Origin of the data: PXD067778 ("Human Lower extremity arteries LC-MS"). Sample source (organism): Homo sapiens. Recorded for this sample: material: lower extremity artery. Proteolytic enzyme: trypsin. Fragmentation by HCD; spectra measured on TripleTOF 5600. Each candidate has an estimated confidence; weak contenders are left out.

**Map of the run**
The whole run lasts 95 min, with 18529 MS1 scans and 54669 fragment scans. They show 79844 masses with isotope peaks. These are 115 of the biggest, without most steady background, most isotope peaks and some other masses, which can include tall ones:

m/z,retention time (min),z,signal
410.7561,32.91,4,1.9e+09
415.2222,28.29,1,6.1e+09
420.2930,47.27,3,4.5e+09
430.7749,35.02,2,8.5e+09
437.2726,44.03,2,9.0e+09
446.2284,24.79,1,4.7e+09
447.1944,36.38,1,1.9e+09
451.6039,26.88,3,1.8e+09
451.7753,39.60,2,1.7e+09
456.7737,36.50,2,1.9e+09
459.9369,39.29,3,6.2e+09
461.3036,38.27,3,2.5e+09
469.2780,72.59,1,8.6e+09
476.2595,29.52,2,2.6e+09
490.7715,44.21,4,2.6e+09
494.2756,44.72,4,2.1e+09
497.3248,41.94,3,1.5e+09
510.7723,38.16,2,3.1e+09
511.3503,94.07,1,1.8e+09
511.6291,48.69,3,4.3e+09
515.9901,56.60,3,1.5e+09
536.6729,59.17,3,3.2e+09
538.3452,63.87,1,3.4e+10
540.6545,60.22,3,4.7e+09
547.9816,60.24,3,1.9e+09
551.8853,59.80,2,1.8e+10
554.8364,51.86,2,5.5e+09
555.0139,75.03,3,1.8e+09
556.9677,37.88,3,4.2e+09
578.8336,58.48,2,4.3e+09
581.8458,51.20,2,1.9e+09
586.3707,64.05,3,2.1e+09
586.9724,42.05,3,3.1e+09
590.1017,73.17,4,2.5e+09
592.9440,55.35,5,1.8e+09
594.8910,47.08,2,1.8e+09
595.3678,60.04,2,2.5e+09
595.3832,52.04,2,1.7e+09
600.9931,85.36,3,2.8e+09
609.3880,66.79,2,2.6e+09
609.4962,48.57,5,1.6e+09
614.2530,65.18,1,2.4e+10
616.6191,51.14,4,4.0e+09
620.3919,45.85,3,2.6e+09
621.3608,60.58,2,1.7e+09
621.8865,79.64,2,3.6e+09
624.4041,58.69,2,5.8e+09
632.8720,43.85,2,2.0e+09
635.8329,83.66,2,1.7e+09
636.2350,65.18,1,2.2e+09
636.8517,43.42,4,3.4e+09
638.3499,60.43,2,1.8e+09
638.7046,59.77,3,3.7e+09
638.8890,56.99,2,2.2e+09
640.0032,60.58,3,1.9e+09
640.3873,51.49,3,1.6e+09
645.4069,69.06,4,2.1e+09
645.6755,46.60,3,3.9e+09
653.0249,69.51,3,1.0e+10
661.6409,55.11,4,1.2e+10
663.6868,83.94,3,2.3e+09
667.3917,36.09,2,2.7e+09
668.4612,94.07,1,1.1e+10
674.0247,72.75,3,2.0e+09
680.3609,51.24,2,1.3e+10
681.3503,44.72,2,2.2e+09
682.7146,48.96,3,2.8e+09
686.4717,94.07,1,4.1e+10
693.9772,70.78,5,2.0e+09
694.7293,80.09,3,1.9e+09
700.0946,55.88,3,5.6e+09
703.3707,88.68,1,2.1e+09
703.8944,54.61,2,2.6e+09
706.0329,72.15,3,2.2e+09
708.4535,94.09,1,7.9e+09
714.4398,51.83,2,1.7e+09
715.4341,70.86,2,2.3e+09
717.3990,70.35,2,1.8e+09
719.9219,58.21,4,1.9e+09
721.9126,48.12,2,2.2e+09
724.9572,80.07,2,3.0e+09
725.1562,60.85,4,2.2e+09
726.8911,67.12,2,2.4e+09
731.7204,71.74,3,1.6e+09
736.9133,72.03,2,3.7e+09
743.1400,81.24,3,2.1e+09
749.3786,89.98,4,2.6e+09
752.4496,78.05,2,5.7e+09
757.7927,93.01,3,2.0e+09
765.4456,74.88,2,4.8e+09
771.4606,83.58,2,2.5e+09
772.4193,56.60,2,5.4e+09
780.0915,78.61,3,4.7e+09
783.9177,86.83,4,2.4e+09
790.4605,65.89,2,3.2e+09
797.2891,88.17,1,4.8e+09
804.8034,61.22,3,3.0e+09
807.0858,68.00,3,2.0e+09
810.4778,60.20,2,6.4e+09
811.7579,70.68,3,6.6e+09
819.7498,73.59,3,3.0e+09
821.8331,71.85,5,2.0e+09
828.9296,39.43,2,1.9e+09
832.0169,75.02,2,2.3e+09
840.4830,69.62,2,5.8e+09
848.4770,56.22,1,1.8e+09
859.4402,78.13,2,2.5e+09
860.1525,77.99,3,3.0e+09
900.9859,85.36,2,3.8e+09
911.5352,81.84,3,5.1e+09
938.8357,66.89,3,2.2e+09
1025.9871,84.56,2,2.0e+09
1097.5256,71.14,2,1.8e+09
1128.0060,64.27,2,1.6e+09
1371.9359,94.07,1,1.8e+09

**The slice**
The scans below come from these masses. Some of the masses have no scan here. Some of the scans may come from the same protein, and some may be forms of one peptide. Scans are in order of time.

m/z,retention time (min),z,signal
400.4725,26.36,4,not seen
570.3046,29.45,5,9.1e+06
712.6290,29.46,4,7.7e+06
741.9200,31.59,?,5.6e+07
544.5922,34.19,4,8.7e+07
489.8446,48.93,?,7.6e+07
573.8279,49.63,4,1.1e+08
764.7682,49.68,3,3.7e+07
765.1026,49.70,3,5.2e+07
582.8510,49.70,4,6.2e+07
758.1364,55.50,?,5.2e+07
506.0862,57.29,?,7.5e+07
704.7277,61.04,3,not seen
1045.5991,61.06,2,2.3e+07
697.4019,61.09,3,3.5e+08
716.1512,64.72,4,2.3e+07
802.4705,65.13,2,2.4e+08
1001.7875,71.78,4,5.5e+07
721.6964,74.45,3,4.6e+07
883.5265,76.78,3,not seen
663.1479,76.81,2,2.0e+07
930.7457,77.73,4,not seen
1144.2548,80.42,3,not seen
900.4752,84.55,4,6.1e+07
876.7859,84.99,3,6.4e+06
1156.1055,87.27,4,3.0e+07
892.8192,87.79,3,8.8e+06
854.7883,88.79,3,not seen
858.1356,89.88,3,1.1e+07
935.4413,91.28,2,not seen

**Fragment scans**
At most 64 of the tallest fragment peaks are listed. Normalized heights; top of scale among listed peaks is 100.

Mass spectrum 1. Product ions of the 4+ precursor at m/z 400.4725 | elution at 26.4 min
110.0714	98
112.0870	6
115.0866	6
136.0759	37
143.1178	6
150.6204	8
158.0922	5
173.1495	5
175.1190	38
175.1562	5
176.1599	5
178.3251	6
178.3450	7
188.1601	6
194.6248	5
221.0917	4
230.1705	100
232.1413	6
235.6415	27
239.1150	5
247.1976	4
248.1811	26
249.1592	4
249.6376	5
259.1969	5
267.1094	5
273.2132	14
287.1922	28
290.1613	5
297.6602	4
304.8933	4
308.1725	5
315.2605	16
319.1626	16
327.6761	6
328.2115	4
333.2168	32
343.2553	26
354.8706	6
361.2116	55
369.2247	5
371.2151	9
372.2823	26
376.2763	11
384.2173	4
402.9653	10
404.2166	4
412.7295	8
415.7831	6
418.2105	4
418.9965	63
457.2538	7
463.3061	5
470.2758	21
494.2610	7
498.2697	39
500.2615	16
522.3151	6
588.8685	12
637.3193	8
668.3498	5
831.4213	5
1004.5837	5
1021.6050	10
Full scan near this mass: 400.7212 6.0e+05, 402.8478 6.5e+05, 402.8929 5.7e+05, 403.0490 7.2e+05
Best hit: [TMT6plex]-MHLYGLHEGRR as its M+1 isotope
Confidence in the match: 99%
Peak labels:
110.0714  imm H
112.0870  imm R-NH3
136.0759  imm Y
158.0922  y1-NH3
175.1190  y1
194.6248  y3 2+
221.0917  int(YG)
230.1705  cleaved tag
239.1150  int(HE-CO)
249.6376  b2 2+
267.1094  int(HE)
308.1725  int(GLH)
319.1626  y5-NH3 2+
327.6761  y5 2+
333.2168  a1
361.2116  b1
371.2151  y3-NH3
384.2173  y6 2+
404.2166  b8 3+
412.7295  y7 2+
470.2758  a2
494.2610  y8 2+
498.2697  b2
500.2615  y4-NH3
637.3193  y5-NH3

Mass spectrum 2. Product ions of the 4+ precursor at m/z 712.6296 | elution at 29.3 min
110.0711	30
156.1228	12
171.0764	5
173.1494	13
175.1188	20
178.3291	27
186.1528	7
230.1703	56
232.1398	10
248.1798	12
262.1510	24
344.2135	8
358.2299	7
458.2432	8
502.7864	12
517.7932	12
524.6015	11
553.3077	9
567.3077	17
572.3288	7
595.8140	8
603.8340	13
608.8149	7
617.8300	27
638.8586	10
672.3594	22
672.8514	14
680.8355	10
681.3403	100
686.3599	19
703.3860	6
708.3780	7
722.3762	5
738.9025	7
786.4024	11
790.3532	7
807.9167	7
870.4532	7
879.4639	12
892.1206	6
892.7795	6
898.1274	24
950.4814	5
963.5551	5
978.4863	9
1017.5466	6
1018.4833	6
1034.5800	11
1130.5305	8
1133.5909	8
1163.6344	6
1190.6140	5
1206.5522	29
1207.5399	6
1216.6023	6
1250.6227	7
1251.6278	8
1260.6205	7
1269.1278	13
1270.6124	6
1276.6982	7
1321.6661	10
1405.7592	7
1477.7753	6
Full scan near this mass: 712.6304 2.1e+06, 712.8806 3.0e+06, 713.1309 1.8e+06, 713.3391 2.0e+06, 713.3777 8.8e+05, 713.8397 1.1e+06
Best hit: [TMT6plex]-QK[TMT6plex]C[Carbamidomethyl]EETHAELEASQK[TMT6plex]ESR
Confidence in the match: 99%
Peak labels:
110.0711  imm H
175.1188  y1
230.1703  cleaved tag
262.1510  y2
358.2299  b1
502.7864  b4 2+
517.7932  y7 2+
524.6015  b9 3+
567.3077  b5 2+
608.8149  b6-H2O 2+
617.8300  b6 2+
638.8586  y9 2+
686.3599  b7 2+
703.3860  y10 2+
708.3780  precursor-NH3 4+
738.9025  y11 2+
786.4024  b9 2+
963.5551  y6
978.4863  y15-NH3 2+
1017.5466  y7-NH3
1034.5800  y7
1133.5909  b5
1163.6344  y8
1276.6982  y9
1405.7592  y10

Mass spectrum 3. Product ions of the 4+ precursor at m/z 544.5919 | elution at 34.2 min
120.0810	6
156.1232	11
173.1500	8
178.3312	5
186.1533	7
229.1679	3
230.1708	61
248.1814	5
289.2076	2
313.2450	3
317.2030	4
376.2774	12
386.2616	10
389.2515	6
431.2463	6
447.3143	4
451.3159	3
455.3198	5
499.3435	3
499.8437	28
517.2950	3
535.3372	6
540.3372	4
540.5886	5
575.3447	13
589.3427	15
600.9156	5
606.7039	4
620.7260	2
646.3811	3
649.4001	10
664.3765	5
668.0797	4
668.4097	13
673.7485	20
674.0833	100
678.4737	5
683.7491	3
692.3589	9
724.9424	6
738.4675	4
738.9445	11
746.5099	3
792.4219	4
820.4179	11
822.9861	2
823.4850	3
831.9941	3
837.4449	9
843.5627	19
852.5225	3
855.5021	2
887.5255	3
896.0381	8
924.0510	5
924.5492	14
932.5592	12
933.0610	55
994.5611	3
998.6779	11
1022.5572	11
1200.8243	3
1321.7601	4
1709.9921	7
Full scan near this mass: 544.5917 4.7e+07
Best hit: [TMT6plex]-SNNFQK[TMT6plex]PK[TMT6plex]PAK[TMT6plex]
Confidence in the match: 99%
Peak labels:
120.0810  imm F
230.1708  cleaved tag
289.2076  a1
317.2030  b1
376.2774  y1
431.2463  b2
447.3143  y2
451.3159  y4 2+
499.8437  y5 2+
517.2950  a3
540.3372  precursor-NH3 4+
540.5886  precursor-NH3 4+ M+1
589.3427  b6 2+
678.4737  y6 2+
692.3589  b4
792.4219  a5
820.4179  b5
998.6779  y5

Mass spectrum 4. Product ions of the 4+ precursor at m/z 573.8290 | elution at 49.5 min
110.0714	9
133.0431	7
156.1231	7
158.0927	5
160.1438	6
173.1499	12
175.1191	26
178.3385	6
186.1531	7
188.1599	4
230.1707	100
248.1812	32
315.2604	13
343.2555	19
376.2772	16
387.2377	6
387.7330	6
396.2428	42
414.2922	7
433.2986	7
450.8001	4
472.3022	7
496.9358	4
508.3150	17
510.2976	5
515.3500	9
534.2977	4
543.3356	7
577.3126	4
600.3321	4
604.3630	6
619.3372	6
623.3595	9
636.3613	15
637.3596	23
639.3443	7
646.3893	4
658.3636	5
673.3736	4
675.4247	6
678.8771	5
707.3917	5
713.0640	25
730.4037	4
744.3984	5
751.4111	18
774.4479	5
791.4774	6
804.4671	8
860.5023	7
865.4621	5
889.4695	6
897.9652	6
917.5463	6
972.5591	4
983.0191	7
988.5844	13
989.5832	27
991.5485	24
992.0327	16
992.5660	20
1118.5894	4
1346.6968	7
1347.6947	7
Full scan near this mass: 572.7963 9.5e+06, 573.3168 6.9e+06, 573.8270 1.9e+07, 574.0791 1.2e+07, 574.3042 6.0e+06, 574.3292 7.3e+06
Best hit: [TMT6plex]-IAEK[TMT6plex]DEEIDQMK[TMT6plex]R
Confidence in the match: 99%
Peak labels:
158.0927  y1-NH3
175.1191  y1
230.1707  cleaved tag
315.2604  a1
343.2555  b1
387.7330  y4-NH3 2+
396.2428  y4 2+
414.2922  b2
450.8001  b4 2+
508.3150  b5 2+
510.2976  y6 2+
515.3500  y2-NH3
543.3356  b3
637.3596  b7 2+
639.3443  y8 2+
646.3893  y3-NH3
673.3736  int(AEK[TMT6plex]D)
751.4111  b9 2+
774.4479  y4-NH3
791.4774  y4

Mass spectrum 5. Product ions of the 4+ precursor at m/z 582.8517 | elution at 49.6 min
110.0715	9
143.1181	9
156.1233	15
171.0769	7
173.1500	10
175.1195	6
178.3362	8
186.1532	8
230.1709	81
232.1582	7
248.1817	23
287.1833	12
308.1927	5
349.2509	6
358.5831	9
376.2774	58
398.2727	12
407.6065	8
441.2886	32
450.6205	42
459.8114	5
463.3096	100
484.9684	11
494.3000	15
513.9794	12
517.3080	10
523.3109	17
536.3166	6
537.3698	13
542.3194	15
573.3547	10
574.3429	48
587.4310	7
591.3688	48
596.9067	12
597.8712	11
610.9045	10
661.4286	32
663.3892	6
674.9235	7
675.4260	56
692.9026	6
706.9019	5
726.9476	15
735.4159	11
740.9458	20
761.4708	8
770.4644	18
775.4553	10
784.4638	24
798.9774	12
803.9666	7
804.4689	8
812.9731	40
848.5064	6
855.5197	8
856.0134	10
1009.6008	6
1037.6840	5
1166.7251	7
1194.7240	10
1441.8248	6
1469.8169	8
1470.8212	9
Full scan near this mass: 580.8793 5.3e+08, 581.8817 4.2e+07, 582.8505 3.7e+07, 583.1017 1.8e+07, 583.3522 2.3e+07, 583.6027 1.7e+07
Best hit: [TMT6plex]-K[TMT6plex]K[TMT6plex]EFEMSGLQSK[TMT6plex]
Confidence in the match: 99%
Peak labels:
230.1709  cleaved tag
232.1582  y2 2+
287.1833  y3-H2O 2+
358.5831  b3 3+
376.2774  y1
407.6065  b4 3+
450.6205  b5 3+
463.3096  y2
494.3000  b6 3+
523.3109  b7 3+
537.3698  b3 2+
542.3194  b8 3+
573.3547  y3-H2O
574.3429  y3-NH3
587.4310  b1
591.3688  y3
610.9045  b4 2+
675.4260  b5 2+
740.9458  b6 2+
761.4708  y5
775.4553  b7-H2O 2+
784.4638  b7 2+
803.9666  b8-H2O 2+
804.4689  b8-H2O 2+ M+1
812.9731  b8 2+
848.5064  y6

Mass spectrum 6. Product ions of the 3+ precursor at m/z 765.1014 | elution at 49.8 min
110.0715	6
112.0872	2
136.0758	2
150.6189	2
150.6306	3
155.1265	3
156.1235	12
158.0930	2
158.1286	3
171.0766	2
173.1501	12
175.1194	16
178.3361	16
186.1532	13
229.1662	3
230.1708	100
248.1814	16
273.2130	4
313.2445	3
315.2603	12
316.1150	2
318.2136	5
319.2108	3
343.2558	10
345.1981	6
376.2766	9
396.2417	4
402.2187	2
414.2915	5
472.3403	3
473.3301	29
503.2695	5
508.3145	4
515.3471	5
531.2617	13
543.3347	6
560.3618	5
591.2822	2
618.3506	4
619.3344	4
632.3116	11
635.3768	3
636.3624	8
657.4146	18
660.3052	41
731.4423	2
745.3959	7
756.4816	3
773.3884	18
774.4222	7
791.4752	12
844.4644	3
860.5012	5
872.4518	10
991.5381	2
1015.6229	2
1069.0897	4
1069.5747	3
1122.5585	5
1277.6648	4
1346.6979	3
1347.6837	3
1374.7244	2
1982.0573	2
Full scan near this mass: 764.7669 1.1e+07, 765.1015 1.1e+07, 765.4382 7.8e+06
Best hit: [TMT6plex]-IAEK[TMT6plex]DEEIDQMK[TMT6plex]R as its M+1 isotope
Confidence in the match: 99%
Peak labels:
112.0872  imm R-NH3
158.0930  y1-NH3
175.1194  y1
230.1708  cleaved tag
315.2603  a1
343.2558  b1
396.2417  y4 2+
414.2915  b2
508.3145  b5 2+
543.3347  b3
791.4752  y4
872.4518  b11-NH3 2+
1015.6229  b5
1277.6648  y8

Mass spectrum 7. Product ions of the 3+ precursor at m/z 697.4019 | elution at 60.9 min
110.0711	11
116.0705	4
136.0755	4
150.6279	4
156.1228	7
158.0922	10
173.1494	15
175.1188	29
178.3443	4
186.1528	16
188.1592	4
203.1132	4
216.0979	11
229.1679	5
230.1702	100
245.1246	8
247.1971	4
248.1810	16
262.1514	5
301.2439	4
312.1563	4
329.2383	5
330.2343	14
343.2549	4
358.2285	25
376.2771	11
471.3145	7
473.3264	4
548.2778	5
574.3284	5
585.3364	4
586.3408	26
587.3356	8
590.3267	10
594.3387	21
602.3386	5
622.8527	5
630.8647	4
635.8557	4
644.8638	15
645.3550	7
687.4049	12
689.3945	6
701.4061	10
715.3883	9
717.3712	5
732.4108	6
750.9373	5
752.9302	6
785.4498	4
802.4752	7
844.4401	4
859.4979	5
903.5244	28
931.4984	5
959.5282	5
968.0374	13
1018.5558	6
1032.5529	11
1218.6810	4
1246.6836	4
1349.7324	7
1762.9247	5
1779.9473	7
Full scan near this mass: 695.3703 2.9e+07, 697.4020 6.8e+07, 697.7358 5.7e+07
Best hit: [TMT6plex]-QLDEK[TMT6plex]DTLVSQLSR
Confidence in the match: 99%
Peak labels:
158.0922  y1-NH3
175.1188  y1
216.0979  int(SQ)
230.1702  cleaved tag
245.1246  y2-NH3
262.1514  y2
330.2343  a1
358.2285  b1
471.3145  b2
585.3364  b6-H2O 2+
586.3408  b3
590.3267  y5
594.3387  b6 2+
602.3386  int(DEK[TMT6plex])
635.8557  b7-H2O 2+
644.8638  b7 2+
689.3945  y6
701.4061  b8 2+
715.3883  b4
750.9373  b9 2+
752.9302  y11 2+
785.4498  y7-NH3
802.4752  y7
903.5244  y8
1018.5558  y9

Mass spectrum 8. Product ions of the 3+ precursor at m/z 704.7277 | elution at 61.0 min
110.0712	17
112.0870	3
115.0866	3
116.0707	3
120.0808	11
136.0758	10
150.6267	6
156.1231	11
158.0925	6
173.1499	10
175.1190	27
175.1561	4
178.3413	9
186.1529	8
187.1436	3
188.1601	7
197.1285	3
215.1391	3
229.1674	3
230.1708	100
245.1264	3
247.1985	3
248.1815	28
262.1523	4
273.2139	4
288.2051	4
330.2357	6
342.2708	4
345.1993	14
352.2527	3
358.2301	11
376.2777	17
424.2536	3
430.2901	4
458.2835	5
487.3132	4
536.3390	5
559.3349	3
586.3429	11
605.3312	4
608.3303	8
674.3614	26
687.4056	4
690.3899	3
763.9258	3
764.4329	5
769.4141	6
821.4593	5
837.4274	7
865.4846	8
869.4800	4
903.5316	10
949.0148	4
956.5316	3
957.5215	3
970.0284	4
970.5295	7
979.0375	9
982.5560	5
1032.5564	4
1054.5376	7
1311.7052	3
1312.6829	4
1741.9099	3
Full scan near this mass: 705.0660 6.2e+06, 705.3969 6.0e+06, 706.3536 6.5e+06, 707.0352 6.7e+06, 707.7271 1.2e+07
Against scan 7, this peptide measures about 21.98 Da heavier. Shared peaks include that scan's b1, b3, y1, y2 and y8. Shifted by that mass, divided by the ion's charge: that scan's b6 2+ to 605.3312, y11 2+ to 763.9258.
Best hit: [TMT6plex]-QLDEK[TMT6plex]DTLVSQLSR plus a sodium ion in place of a proton (+21.982 Da), site not determined
Confidence in the match: 90%
Peak labels:
112.0870  imm R-NH3
158.0925  y1-NH3
175.1190  y1
230.1708  cleaved tag
245.1264  y2-NH3
262.1523  y2
330.2357  a1
345.1993  y6 2+
358.2301  b1
586.3429  b3
605.3312  b6 2+
763.9258  y11 2+
764.4329  y11 2+ M+1
869.4800  b11 2+
903.5316  y8

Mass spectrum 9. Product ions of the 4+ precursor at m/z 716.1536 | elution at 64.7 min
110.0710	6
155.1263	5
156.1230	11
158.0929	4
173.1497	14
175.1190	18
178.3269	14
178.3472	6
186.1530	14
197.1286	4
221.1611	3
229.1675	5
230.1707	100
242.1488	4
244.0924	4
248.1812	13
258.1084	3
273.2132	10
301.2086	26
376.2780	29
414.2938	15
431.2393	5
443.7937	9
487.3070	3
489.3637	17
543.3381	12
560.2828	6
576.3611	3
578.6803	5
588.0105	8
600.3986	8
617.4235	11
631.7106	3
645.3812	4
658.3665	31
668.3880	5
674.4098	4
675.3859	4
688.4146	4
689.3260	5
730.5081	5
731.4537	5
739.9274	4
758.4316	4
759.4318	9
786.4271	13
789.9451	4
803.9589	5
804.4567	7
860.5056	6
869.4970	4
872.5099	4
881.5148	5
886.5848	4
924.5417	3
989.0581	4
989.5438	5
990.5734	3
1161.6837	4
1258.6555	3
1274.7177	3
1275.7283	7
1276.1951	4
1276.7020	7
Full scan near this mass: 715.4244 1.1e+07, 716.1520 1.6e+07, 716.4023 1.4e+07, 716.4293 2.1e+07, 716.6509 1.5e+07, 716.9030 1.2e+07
Best hit: [TMT6plex]-ALEDQLSEIK[TMT6plex]TK[TMT6plex]EEEQQR
Confidence in the match: 99%
Peak labels:
158.0929  y1-NH3
175.1190  y1
230.1707  cleaved tag
273.2132  a1
301.2086  b1
414.2938  b2
431.2393  y3
543.3381  b3
560.2828  y4
600.3986  int(EIK[TMT6plex])
658.3665  b4
689.3260  y5
758.4316  a5
786.4271  b5

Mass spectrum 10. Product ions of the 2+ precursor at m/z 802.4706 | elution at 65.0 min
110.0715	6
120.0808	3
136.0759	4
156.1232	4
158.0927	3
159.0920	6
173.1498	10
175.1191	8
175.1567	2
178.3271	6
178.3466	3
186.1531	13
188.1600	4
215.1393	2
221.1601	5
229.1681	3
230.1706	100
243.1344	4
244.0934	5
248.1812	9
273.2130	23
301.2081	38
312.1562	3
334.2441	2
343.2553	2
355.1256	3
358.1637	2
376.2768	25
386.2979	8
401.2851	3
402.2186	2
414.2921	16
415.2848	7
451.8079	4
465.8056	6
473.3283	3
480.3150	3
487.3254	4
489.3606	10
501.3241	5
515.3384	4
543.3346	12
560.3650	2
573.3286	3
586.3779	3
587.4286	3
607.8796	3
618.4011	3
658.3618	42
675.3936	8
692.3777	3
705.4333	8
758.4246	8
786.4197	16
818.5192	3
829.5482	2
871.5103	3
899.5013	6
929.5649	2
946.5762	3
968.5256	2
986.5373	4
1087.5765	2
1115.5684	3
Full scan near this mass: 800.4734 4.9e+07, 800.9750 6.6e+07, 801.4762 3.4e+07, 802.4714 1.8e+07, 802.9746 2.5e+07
Against scan 9, the neutral mass is about 1257.66 Da lighter. Recurring here: scan 9's b1, b2, b3, b4 and b5.
Best hit: [TMT6plex]-ALEDQLSEIK[TMT6plex]
Confidence in the match: 99%
Peak labels:
215.1393  int(LE-CO)
230.1706  cleaved tag
243.1344  int(LE)
244.0934  int(DQ)
273.2130  a1
301.2081  b1
358.1637  int(LED)
376.2768  y1
386.2979  a2
414.2921  b2
489.3606  y2
515.3384  a3
543.3346  b3
618.4011  y3
658.3618  b4
705.4333  y4
758.4246  a5
786.4197  b5
818.5192  y5
871.5103  a6
899.5013  b6
946.5762  y6
968.5256  b7-H2O
986.5373  b7

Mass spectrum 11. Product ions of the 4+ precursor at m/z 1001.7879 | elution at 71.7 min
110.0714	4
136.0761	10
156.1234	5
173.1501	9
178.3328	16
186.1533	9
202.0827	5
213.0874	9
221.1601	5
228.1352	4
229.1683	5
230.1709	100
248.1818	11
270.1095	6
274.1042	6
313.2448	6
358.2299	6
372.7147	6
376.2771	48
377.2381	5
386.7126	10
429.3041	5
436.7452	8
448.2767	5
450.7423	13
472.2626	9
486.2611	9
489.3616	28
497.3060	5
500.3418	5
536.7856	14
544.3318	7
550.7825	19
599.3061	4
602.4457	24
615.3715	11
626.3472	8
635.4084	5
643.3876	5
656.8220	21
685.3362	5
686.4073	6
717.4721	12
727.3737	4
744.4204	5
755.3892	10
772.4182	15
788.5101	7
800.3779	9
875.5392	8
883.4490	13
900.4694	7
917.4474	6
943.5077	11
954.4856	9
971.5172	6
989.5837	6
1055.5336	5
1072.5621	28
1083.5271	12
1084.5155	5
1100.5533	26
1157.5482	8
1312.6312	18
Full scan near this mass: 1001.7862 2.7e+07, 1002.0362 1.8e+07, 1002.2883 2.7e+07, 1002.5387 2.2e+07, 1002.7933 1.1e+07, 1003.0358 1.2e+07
Best hit: [TMT6plex]-QREEQAEPDGTEVADK[TMT6plex]AAYLQNLNSADLLK[TMT6plex]
Confidence in the match: 99%
Peak labels:
136.0761  imm Y
202.0827  int(NS)
213.0874  int(PD)
228.1352  int(NL)
230.1709  cleaved tag
270.1095  int(PDG)
274.1042  int(DGT)
358.2299  b1
376.2771  y1
386.7126  b4 2+
429.3041  int(K[TMT6plex]A)
450.7423  b5 2+
486.2611  b6 2+
489.3616  y2
497.3060  b2-NH3
500.3418  int(K[TMT6plex]AA)
544.3318  int(ADK[TMT6plex])
550.7825  b7 2+
599.3061  b8 2+
602.4457  y3
615.3715  int(ADK[TMT6plex]A)
626.3472  b3-NH3
656.8220  b9 2+
685.3362  b10 2+
717.4721  y4
744.4204  a4
755.3892  b4-NH3
772.4182  b4
788.5101  y5
800.3779  b12 2+
875.5392  y6
883.4490  b5-NH3
900.4694  b5
954.4856  b6-NH3
971.5172  b6
989.5837  y7
1072.5621  a7
1083.5271  b7-NH3
1100.5533  b7
1312.6312  b9

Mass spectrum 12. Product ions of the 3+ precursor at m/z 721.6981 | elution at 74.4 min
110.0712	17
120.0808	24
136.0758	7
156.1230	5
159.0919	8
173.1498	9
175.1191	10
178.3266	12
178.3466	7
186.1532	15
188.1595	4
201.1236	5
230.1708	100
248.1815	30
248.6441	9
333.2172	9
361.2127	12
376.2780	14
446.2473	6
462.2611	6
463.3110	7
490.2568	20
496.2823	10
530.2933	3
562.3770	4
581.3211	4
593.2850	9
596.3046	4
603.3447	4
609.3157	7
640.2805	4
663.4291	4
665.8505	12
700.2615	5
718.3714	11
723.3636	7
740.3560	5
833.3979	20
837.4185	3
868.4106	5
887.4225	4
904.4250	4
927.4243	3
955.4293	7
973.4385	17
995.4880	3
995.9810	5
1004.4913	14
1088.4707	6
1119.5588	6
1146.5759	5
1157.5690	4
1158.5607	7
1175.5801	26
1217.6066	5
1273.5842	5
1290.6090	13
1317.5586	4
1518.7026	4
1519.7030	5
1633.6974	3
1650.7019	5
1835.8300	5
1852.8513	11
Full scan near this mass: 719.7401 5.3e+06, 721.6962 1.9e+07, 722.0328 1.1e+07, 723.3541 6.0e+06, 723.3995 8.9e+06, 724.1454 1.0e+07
Best hit: [TMT6plex]-MEIDDLASNMETVSK[TMT6plex] and a sodium ion in place of a proton (+21.982 Da), position not fixed by the fragments
Confidence in the match: 90%
Peak labels:
230.1708  cleaved tag
333.2172  a1
361.2127  b1
376.2780  y1
462.2611  a2
463.3110  y2
490.2568  b2
562.3770  y3
603.3447  b3
663.4291  y4
665.8505  y10 2+
718.3714  b4
723.3636  y11 2+
833.3979  b5
837.4185  y13 2+
1146.5759  y8
1217.6066  y9

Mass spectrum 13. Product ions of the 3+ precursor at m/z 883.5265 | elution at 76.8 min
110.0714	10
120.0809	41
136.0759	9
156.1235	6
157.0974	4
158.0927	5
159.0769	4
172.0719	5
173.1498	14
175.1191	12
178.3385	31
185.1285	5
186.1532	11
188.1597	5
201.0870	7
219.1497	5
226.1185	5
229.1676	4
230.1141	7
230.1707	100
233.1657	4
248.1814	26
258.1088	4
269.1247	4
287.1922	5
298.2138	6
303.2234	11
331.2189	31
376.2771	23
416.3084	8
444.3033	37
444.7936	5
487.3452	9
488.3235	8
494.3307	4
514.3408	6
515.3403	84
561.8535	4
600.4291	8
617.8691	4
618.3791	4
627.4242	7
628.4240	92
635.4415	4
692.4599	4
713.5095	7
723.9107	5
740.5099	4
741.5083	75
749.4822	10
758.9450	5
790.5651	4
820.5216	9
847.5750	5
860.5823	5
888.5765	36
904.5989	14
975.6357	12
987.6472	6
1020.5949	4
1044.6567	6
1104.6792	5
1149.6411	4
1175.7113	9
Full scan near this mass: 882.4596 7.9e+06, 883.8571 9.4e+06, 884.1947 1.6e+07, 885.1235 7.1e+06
Best hit: [TMT6plex]-TLALLFVGATGAEAEAGGGK[TMT6plex]K[TMT6plex]
Confidence in the match: 99%
Peak labels:
120.0809  imm F
157.0974  int(VG)
159.0769  int(TG)
172.0719  int(GGG)
185.1285  int(LA)
201.0870  int(AE)
230.1141  int(GAT)
230.1707  cleaved tag
258.1088  int(GAE)
298.2138  int(LAL)
303.2234  a1
331.2189  b1
376.2771  y1
416.3084  a2
444.3033  b2
487.3452  a3
488.3235  y6 2+
515.3403  b3
600.4291  a4
628.4240  b4
713.5095  a5
741.5083  b5
790.5651  y3
847.5750  y4
860.5823  a6
888.5765  b6
904.5989  y5
975.6357  y6
987.6472  b7
1044.6567  b8
1104.6792  y7
1175.7113  y8

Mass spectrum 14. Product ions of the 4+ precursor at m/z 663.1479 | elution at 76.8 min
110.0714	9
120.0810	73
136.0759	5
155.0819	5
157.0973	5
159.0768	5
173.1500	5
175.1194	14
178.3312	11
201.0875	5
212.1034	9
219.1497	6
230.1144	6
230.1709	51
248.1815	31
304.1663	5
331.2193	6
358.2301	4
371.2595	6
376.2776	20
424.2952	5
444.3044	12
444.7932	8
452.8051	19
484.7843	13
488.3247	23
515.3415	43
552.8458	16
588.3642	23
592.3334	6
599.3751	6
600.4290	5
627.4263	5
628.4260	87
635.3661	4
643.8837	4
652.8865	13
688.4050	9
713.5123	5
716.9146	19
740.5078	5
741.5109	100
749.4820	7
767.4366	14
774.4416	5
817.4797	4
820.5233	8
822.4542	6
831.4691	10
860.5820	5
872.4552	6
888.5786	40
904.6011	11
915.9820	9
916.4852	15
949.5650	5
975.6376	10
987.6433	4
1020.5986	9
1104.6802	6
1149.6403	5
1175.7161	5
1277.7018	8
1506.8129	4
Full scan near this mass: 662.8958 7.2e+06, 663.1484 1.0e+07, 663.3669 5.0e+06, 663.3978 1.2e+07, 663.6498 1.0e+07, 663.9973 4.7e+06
Best hit: [TMT6plex]-TLALLFVGATGAEAEAGGGK[TMT6plex]K[TMT6plex] as its M+1 isotope
Confidence in the match: 99%
Peak labels:
120.0810  imm F
157.0973  int(VG)
159.0768  int(TG)
201.0875  int(AE)
212.1034  int(GAT-H2O)
230.1144  int(GAT)
230.1709  cleaved tag
304.1663  int(FVG)
331.2193  b1
376.2776  y1
424.2952  y4 2+
444.3044  b2
452.8051  y5 2+
488.3247  y6 2+
515.3415  b3
552.8458  y7 2+
588.3642  y8 2+
600.4290  a4
628.4260  b4
643.8837  y9-H2O 2+
652.8865  y9 2+
688.4050  y10 2+
713.5123  a5
716.9146  y11 2+
741.5109  b5
767.4366  y12 2+
831.4691  y14 2+
860.5820  a6
888.5786  b6
904.6011  y5
975.6376  y6
987.6433  b7
1104.6802  y7
1175.7161  y8

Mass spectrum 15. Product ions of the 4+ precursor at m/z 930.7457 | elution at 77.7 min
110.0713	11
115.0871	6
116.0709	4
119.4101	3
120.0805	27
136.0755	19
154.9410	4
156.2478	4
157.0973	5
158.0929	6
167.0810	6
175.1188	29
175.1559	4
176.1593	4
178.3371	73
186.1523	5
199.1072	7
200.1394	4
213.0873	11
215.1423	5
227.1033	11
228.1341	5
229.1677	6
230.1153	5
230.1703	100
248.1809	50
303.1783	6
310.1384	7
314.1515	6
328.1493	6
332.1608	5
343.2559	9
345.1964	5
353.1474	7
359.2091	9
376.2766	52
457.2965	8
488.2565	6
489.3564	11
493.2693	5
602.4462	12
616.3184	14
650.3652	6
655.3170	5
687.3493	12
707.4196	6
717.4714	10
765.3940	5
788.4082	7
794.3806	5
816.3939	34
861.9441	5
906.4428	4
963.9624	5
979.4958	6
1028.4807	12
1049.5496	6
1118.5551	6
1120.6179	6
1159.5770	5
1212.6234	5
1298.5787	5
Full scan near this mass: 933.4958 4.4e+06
Relative to scan 11, the neutral mass is about 284.17 Da lighter. Recurring here: scan 11's y1, y2, y3 and y4. Moved by the same mass: scan 11's b4 to 488.2565 (b2 here), b6 to 687.3493 (b4 here), b7 to 816.3939 (b5 here), b9 to 1028.4807 (b7 here).
Best hit: [TMT6plex]-EEQAEPDGTEVADK[TMT6plex]AAYLQNLNSADLLK[TMT6plex]
Confidence in the match: 90%
Peak labels:
136.0755  imm Y
230.1703  cleaved tag
359.2091  b1
376.2766  y1
488.2565  b2
489.3564  y2
602.4462  y3
616.3184  b3
687.3493  b4
707.4196  y15 3+
717.4714  y4
816.3939  b5
979.4958  b14 2+
1028.4807  b7
1298.5787  b10-NH3

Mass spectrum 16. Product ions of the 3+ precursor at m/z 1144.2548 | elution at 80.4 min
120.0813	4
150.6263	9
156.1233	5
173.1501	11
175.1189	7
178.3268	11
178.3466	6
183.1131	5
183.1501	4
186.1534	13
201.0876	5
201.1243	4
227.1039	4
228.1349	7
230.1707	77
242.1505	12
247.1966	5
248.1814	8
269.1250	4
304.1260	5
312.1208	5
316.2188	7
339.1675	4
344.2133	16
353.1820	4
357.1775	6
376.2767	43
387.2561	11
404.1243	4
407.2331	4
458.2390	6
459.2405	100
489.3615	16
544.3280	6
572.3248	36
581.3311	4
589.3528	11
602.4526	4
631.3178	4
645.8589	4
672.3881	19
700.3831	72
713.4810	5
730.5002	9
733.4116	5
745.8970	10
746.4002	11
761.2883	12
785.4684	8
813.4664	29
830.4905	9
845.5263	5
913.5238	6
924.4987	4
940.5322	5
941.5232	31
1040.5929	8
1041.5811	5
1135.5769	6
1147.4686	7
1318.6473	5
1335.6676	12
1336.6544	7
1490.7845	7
Best hit: [TMT6plex]-NDLQLQVQAEADSLADAEERC[Carbamidomethyl]DQLIK[TMT6plex]
Confidence in the match: 99%
Peak labels:
183.1131  int(SL-H2O)
201.0876  int(AE)
201.1243  int(SL)
228.1349  int(QV)
230.1707  cleaved tag
242.1505  int(LQ)
316.2188  a1
344.2133  b1
357.1775  int(DLQ)
376.2767  y1
404.1243  int(C[Carbamidomethyl]DQ)
459.2405  b2
489.3615  y2
544.3280  a3
572.3248  b3
581.3311  y7 2+
645.8589  y8 2+
672.3881  a4
700.3831  b4
713.4810  y4-NH3
730.5002  y4
745.8970  y10 2+
746.4002  y10 2+ M+1
785.4684  a5
813.4664  b5
845.5263  y5
924.4987  b6-NH3
941.5232  b6
1040.5929  b7
1490.7845  y10

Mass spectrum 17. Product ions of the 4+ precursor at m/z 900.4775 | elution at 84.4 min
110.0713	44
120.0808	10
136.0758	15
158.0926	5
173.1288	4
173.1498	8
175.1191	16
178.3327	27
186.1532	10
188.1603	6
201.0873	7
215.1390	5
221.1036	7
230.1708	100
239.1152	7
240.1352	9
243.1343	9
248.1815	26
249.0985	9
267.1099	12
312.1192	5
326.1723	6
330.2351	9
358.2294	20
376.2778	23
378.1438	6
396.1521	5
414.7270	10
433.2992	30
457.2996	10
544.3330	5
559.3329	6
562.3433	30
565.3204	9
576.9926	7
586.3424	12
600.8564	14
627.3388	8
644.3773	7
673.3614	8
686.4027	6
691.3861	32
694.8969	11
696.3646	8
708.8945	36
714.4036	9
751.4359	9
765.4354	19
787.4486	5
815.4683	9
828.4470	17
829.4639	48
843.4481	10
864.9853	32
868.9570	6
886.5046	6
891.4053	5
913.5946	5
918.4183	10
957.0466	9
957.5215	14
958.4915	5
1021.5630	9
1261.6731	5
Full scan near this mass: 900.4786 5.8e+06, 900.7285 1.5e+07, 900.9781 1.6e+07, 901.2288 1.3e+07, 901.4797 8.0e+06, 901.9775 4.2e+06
Best hit: [TMT6plex]-QVEQEK[TMT6plex]SELQAALEEAEASLEHEEGK[TMT6plex]
Confidence in the match: 99%
Peak labels:
110.0713  imm H
201.0873  int(EA)
215.1390  int(EL-CO)
230.1708  cleaved tag
239.1152  int(EH-CO)
243.1343  int(EL)
249.0985  int(EH-H2O)
267.1099  int(EH)
330.2351  a1
358.2294  b1
376.2778  y1
378.1438  int(EHE-H2O)
396.1521  int(EHE)
414.7270  y5 2+
433.2992  y2
457.2996  b2
544.3330  y3-H2O
562.3433  y3
586.3424  b3
600.8564  b6 2+
644.3773  b7 2+
686.4027  a4
691.3861  y4
708.8945  b8 2+
714.4036  b4
765.4354  b9 2+
828.4470  y5
829.4639  b10 2+
843.4481  b5
864.9853  b11 2+
957.0466  b13 2+
1021.5630  b14 2+

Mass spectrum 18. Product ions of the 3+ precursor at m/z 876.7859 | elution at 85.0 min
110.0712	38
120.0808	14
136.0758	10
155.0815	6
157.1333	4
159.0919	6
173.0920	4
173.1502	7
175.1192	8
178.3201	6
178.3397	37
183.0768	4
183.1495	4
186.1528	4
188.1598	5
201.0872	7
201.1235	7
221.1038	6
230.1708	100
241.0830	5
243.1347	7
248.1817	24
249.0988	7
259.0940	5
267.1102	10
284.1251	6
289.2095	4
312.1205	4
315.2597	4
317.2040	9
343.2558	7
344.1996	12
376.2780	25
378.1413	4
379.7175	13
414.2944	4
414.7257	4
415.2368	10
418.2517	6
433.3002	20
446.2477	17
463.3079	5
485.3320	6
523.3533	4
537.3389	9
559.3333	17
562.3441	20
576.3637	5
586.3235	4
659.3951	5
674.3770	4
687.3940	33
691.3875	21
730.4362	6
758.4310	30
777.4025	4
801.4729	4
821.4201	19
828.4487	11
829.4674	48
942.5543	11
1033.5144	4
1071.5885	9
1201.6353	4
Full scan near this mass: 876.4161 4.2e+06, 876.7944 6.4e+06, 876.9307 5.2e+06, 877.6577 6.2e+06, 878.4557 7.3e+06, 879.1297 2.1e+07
Against scan 17, this peptide measures about 970.55 Da lighter. Recurring here: that scan's y1, y2, y3, y4, y5 and y5 2+.
Best hit: [TMT6plex]-SELQAALEEAEASLEHEEGK[TMT6plex]
Confidence in the match: 99%
Peak labels:
110.0712  imm H
173.0920  int(EA-CO)
183.0768  int(EA-H2O)
201.0872  int(EA)
201.1235  int(SL)
230.1708  cleaved tag
241.0830  int(EE-H2O)
243.1347  int(EL)
249.0988  int(EH-H2O)
259.0940  int(EE)
267.1102  int(EH)
289.2095  a1
317.2040  b1
376.2780  y1
414.7257  y5 2+
418.2517  a2
433.3002  y2
446.2477  b2
559.3333  b3
562.3441  y3
659.3951  a4
687.3940  b4
691.3875  y4
730.4362  a5
758.4310  b5
801.4729  a6
828.4487  y5
829.4674  b6
942.5543  b7
1071.5885  b8

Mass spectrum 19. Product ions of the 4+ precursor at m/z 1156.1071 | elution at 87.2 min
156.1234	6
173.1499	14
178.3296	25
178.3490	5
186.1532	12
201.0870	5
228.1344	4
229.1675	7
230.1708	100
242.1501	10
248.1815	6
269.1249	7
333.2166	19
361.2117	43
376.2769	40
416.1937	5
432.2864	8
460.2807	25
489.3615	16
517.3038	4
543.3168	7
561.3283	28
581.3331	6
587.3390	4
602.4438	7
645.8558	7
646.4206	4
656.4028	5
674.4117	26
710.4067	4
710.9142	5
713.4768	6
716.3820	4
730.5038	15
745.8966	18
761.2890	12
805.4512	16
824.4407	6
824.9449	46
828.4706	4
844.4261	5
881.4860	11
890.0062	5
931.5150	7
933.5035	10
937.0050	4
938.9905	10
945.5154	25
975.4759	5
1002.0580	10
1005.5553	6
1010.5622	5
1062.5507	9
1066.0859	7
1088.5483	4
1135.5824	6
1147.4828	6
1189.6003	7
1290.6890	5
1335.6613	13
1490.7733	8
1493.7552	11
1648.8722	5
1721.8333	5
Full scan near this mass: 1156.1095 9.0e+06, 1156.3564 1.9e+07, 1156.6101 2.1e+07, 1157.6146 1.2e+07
Best hit: [TMT6plex]-MVTLMQEK[TMT6plex]NDLQLQVQAEADSLADAEERC[Carbamidomethyl]DQLIK[TMT6plex] as its M+1 isotope
Confidence in the match: 98%
Peak labels:
201.0870  int(AE)
228.1344  int(QV)
230.1708  cleaved tag
242.1501  int(LQ)
333.2166  a1
361.2117  b1
376.2769  y1
432.2864  a2
460.2807  b2
489.3615  y2
543.3168  b3-H2O
561.3283  b3
581.3331  y7 2+
587.3390  int(K[TMT6plex]ND)
602.4438  y3
645.8558  y8 2+
646.4206  a4
656.4028  b4-H2O
674.4117  b4
710.4067  b8 2+
710.9142  b8 2+ M+1
713.4768  y4-NH3
716.3820  int(EK[TMT6plex]ND)
730.5038  y4
745.8966  y10 2+
805.4512  b5
824.9449  b10 2+
881.4860  b11 2+
933.5035  b6
937.0050  b12-NH3 2+
938.9905  y14 2+
945.5154  b12 2+
1002.0580  b13 2+
1005.5553  y6
1062.5507  b7
1066.0859  b14 2+
1290.6890  y8
1490.7733  y10
1648.8722  b10

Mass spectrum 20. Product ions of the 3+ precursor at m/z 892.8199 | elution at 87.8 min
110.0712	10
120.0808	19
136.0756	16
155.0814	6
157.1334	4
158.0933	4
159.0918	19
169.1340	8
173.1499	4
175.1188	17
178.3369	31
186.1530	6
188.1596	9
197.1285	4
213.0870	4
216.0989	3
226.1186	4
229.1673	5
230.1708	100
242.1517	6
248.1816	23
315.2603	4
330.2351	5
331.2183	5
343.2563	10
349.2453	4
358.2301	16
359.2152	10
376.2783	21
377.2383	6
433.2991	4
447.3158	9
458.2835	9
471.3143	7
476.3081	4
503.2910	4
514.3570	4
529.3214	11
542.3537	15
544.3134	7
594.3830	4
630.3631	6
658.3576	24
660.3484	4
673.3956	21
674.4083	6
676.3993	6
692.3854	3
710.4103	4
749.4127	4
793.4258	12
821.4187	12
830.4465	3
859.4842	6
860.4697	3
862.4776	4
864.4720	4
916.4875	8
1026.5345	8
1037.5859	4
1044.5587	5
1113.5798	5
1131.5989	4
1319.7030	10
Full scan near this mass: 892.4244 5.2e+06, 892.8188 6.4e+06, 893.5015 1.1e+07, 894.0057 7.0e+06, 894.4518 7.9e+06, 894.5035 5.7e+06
Best hit: [TMT6plex]-LQAMWGQSLLPPVSTSFTTGGLR
Confidence in the match: 99%
Peak labels:
120.0808  imm F
158.0933  y1-NH3
159.0918  imm W
175.1188  y1
216.0989  int(TGG)
230.1708  cleaved tag
315.2603  a1
343.2563  b1
471.3143  b2
503.2910  y5
514.3570  a3
542.3537  b3
660.3484  y13 2+
673.3956  b4
821.4187  y8-NH3
859.4842  b5
916.4875  b6
1026.5345  y10
1044.5587  b7
1113.5798  b8-H2O
1131.5989  b8
1319.7030  y13

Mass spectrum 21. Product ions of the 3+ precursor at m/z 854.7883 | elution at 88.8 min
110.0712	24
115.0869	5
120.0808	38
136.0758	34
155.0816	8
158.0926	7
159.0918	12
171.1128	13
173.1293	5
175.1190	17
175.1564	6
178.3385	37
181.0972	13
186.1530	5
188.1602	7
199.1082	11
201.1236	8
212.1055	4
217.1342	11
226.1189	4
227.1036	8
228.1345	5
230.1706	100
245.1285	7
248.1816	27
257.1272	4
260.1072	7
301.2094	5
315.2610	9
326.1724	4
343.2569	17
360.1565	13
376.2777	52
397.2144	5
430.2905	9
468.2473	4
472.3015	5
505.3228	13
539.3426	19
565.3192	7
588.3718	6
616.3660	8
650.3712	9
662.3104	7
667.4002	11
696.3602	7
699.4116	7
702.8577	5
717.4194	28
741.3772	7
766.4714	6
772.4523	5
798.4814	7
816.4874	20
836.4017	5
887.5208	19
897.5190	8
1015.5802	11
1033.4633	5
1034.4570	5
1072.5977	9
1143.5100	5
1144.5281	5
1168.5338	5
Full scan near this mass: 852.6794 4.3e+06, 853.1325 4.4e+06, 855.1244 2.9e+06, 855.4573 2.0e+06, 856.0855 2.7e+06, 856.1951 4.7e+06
Best hit: [TMT6plex]-LSWTVAQGPFDSFMVQYK[TMT6plex]
Confidence in the match: 99%
Peak labels:
120.0808  imm F
136.0758  imm Y
155.0816  int(GP)
159.0918  imm W
171.1128  int(VA)
173.1293  int(TV-CO)
201.1236  int(TV)
217.1342  int(PF-CO)
228.1345  int(VQ)
230.1706  cleaved tag
245.1285  int(PF)
257.1272  int(AQG)
315.2610  a1
343.2569  b1
360.1565  int(PFD)
376.2777  y1
430.2905  b2
539.3426  y2
588.3718  a3
616.3660  b3
650.3712  y3-NH3
667.4002  y3
699.4116  b4-H2O
717.4194  b4
766.4714  y4
798.4814  b5-H2O
816.4874  b5
887.5208  b6
897.5190  y5
1015.5802  b7
1072.5977  b8

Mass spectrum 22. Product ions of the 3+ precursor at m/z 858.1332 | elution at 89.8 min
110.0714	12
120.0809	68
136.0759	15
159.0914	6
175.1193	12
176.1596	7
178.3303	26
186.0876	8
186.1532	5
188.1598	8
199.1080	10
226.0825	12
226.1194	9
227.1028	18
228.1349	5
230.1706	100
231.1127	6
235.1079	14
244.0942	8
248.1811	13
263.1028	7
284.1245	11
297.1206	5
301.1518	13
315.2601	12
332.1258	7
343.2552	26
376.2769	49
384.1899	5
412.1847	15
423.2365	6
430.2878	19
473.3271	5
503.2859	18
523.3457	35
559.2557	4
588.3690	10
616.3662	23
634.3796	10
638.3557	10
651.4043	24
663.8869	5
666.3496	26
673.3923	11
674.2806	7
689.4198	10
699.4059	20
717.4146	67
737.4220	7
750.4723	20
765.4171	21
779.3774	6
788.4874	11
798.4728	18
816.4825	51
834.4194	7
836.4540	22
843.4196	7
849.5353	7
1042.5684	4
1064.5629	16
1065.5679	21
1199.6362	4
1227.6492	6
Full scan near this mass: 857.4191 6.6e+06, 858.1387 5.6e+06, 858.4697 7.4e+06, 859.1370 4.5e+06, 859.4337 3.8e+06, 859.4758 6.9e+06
Best hit: [TMT6plex]-LSWTVPEGQFDSFVVQFK[TMT6plex]
Confidence in the match: 99%
Peak labels:
120.0809  imm F
159.0914  imm W
186.0876  int(GQ)
199.1080  int(PE-CO)
227.1028  int(PE)
228.1349  int(VQ)
230.1706  cleaved tag
235.1079  int(SF)
263.1028  int(FD)
284.1245  int(PEG)
315.2601  a1
343.2552  b1
376.2769  y1
412.1847  int(PEGQ)
430.2878  b2
523.3457  y2
559.2557  int(PEGQF)
588.3690  a3
616.3662  b3
634.3796  y3-NH3
651.4043  y3
674.2806  int(PEGQFD)
689.4198  a4
699.4059  b4-H2O
717.4146  b4
750.4723  y4
788.4874  a5
798.4728  b5-H2O
816.4825  b5
849.5353  y5
1227.6492  b9

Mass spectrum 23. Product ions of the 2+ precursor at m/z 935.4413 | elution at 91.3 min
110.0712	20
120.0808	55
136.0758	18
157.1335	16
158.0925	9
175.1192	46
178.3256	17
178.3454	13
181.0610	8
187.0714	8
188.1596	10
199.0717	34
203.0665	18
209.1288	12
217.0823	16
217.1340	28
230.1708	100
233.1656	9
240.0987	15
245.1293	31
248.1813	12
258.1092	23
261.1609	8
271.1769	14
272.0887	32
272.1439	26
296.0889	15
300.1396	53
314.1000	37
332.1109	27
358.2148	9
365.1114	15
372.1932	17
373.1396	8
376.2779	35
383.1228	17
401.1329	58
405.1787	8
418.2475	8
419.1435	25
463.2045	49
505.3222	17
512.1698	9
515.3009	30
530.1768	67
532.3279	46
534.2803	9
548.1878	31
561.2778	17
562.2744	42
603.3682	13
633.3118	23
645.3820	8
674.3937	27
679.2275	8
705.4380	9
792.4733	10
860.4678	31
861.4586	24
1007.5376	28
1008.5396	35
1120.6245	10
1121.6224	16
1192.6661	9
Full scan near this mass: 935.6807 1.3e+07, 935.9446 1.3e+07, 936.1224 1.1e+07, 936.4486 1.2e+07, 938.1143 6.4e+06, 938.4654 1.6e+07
Best hit: [Acetyl]-SSDSEMAIFGEAAPFLR
Confidence in the match: 99%
Peak labels:
120.0808  imm F
158.0925  y1-NH3
175.1192  y1
187.0714  int(GE)
199.0717  b2-H2O
203.0665  int(SD)
217.0823  b2
217.1340  int(PF-CO)
233.1656  int(IF-CO)
240.0987  int(GEA-H2O)
245.1293  int(PF)
258.1092  int(GEA)
261.1609  int(IF)
271.1769  y2-NH3
314.1000  b3-H2O
332.1109  b3
358.2148  int(PFL)
401.1329  b4-H2O
405.1787  int(FGEA)
418.2475  y3-NH3
419.1435  b4
515.3009  y4-NH3
530.1768  b5-H2O
532.3279  y4
548.1878  b5
603.3682  y5
679.2275  b6
860.4678  y8
1007.5376  y9
1008.5396  y9 M+1
1120.6245  y10

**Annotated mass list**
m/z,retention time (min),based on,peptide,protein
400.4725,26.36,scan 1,[TMT6plex]-MHLYGLHEGRR as its M+1 isotope,TNXB
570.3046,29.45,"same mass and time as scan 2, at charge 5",[TMT6plex]-QK[TMT6plex]C[Carbamidomethyl]EETHAELEASQK[TMT6plex]ESR,MYH1
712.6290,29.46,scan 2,[TMT6plex]-QK[TMT6plex]C[Carbamidomethyl]EETHAELEASQK[TMT6plex]ESR,MYH1
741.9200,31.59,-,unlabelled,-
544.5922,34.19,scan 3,[TMT6plex]-SNNFQK[TMT6plex]PK[TMT6plex]PAK[TMT6plex],MYH1 (or a close relative)
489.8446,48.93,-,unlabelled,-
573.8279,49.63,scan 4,[TMT6plex]-IAEK[TMT6plex]DEEIDQMK[TMT6plex]R,MYH1
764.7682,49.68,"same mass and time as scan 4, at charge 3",[TMT6plex]-IAEK[TMT6plex]DEEIDQMK[TMT6plex]R,MYH1
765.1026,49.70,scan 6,[TMT6plex]-IAEK[TMT6plex]DEEIDQMK[TMT6plex]R as its M+1 isotope,MYH1
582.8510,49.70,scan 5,[TMT6plex]-K[TMT6plex]K[TMT6plex]EFEMSGLQSK[TMT6plex],MYH1
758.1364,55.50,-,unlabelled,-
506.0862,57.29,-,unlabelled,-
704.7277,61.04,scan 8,[TMT6plex]-QLDEK[TMT6plex]DTLVSQLSR + a sodium ion in place of a proton (+21.982 Da) (site open),MYH1
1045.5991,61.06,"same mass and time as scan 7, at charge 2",[TMT6plex]-QLDEK[TMT6plex]DTLVSQLSR,MYH1
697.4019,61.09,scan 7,[TMT6plex]-QLDEK[TMT6plex]DTLVSQLSR,MYH1
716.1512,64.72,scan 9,[TMT6plex]-ALEDQLSEIK[TMT6plex]TK[TMT6plex]EEEQQR,MYH1
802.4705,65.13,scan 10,[TMT6plex]-ALEDQLSEIK[TMT6plex],MYH1
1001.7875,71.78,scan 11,[TMT6plex]-QREEQAEPDGTEVADK[TMT6plex]AAYLQNLNSADLLK[TMT6plex],MYH1
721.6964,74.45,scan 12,[TMT6plex]-MEIDDLASNMETVSK[TMT6plex] with a sodium ion in place of a proton (+21.982 Da); the site is not settled,MYH1
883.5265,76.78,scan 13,[TMT6plex]-TLALLFVGATGAEAEAGGGK[TMT6plex]K[TMT6plex],MYH1
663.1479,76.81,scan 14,[TMT6plex]-TLALLFVGATGAEAEAGGGK[TMT6plex]K[TMT6plex] as its M+1 isotope,MYH1
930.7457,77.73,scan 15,[TMT6plex]-EEQAEPDGTEVADK[TMT6plex]AAYLQNLNSADLLK[TMT6plex],MYH1
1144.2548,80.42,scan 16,[TMT6plex]-NDLQLQVQAEADSLADAEERC[Carbamidomethyl]DQLIK[TMT6plex],MYH1
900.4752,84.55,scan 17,[TMT6plex]-QVEQEK[TMT6plex]SELQAALEEAEASLEHEEGK[TMT6plex],MYH1
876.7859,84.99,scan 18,[TMT6plex]-SELQAALEEAEASLEHEEGK[TMT6plex],MYH1
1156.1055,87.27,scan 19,[TMT6plex]-MVTLMQEK[TMT6plex]NDLQLQVQAEADSLADAEERC[Carbamidomethyl]DQLIK[TMT6plex] as its M+1 isotope,MYH1
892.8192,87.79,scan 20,[TMT6plex]-LQAMWGQSLLPPVSTSFTTGGLR,TNXB
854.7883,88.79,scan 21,[TMT6plex]-LSWTVAQGPFDSFMVQYK[TMT6plex],TNXB
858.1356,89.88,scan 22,[TMT6plex]-LSWTVPEGQFDSFVVQFK[TMT6plex],TNXB
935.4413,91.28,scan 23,[Acetyl]-SSDSEMAIFGEAAPFLR,MYH1 (or a close relative)

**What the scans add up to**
- Scans 1, 20, 21 and 22: 4 peptides of Tenascin-X (TNXB, P22105). These scans cover residues 1279-1296, 1692-1709, 2161-2171 and 4001-4023 of its 4244 residues.
- Scans 2, 3, 4, 5, 6, 7, 8, 9, 10, 11, 12, 13, 14, 15, 16, 17, 18, 19 and 23: 16 peptides of Myosin-1 (MYH1, P12882). These scans cover residues 2-18, 371-400, 563-573, 619-639, 881-914, 1086-1097, 1230-1244, 1255-1272, 1294-1307, 1462-1479, 1536-1561 and 1580-1592 of its 1939 residues. 2 of the peptides could also come from a close relative.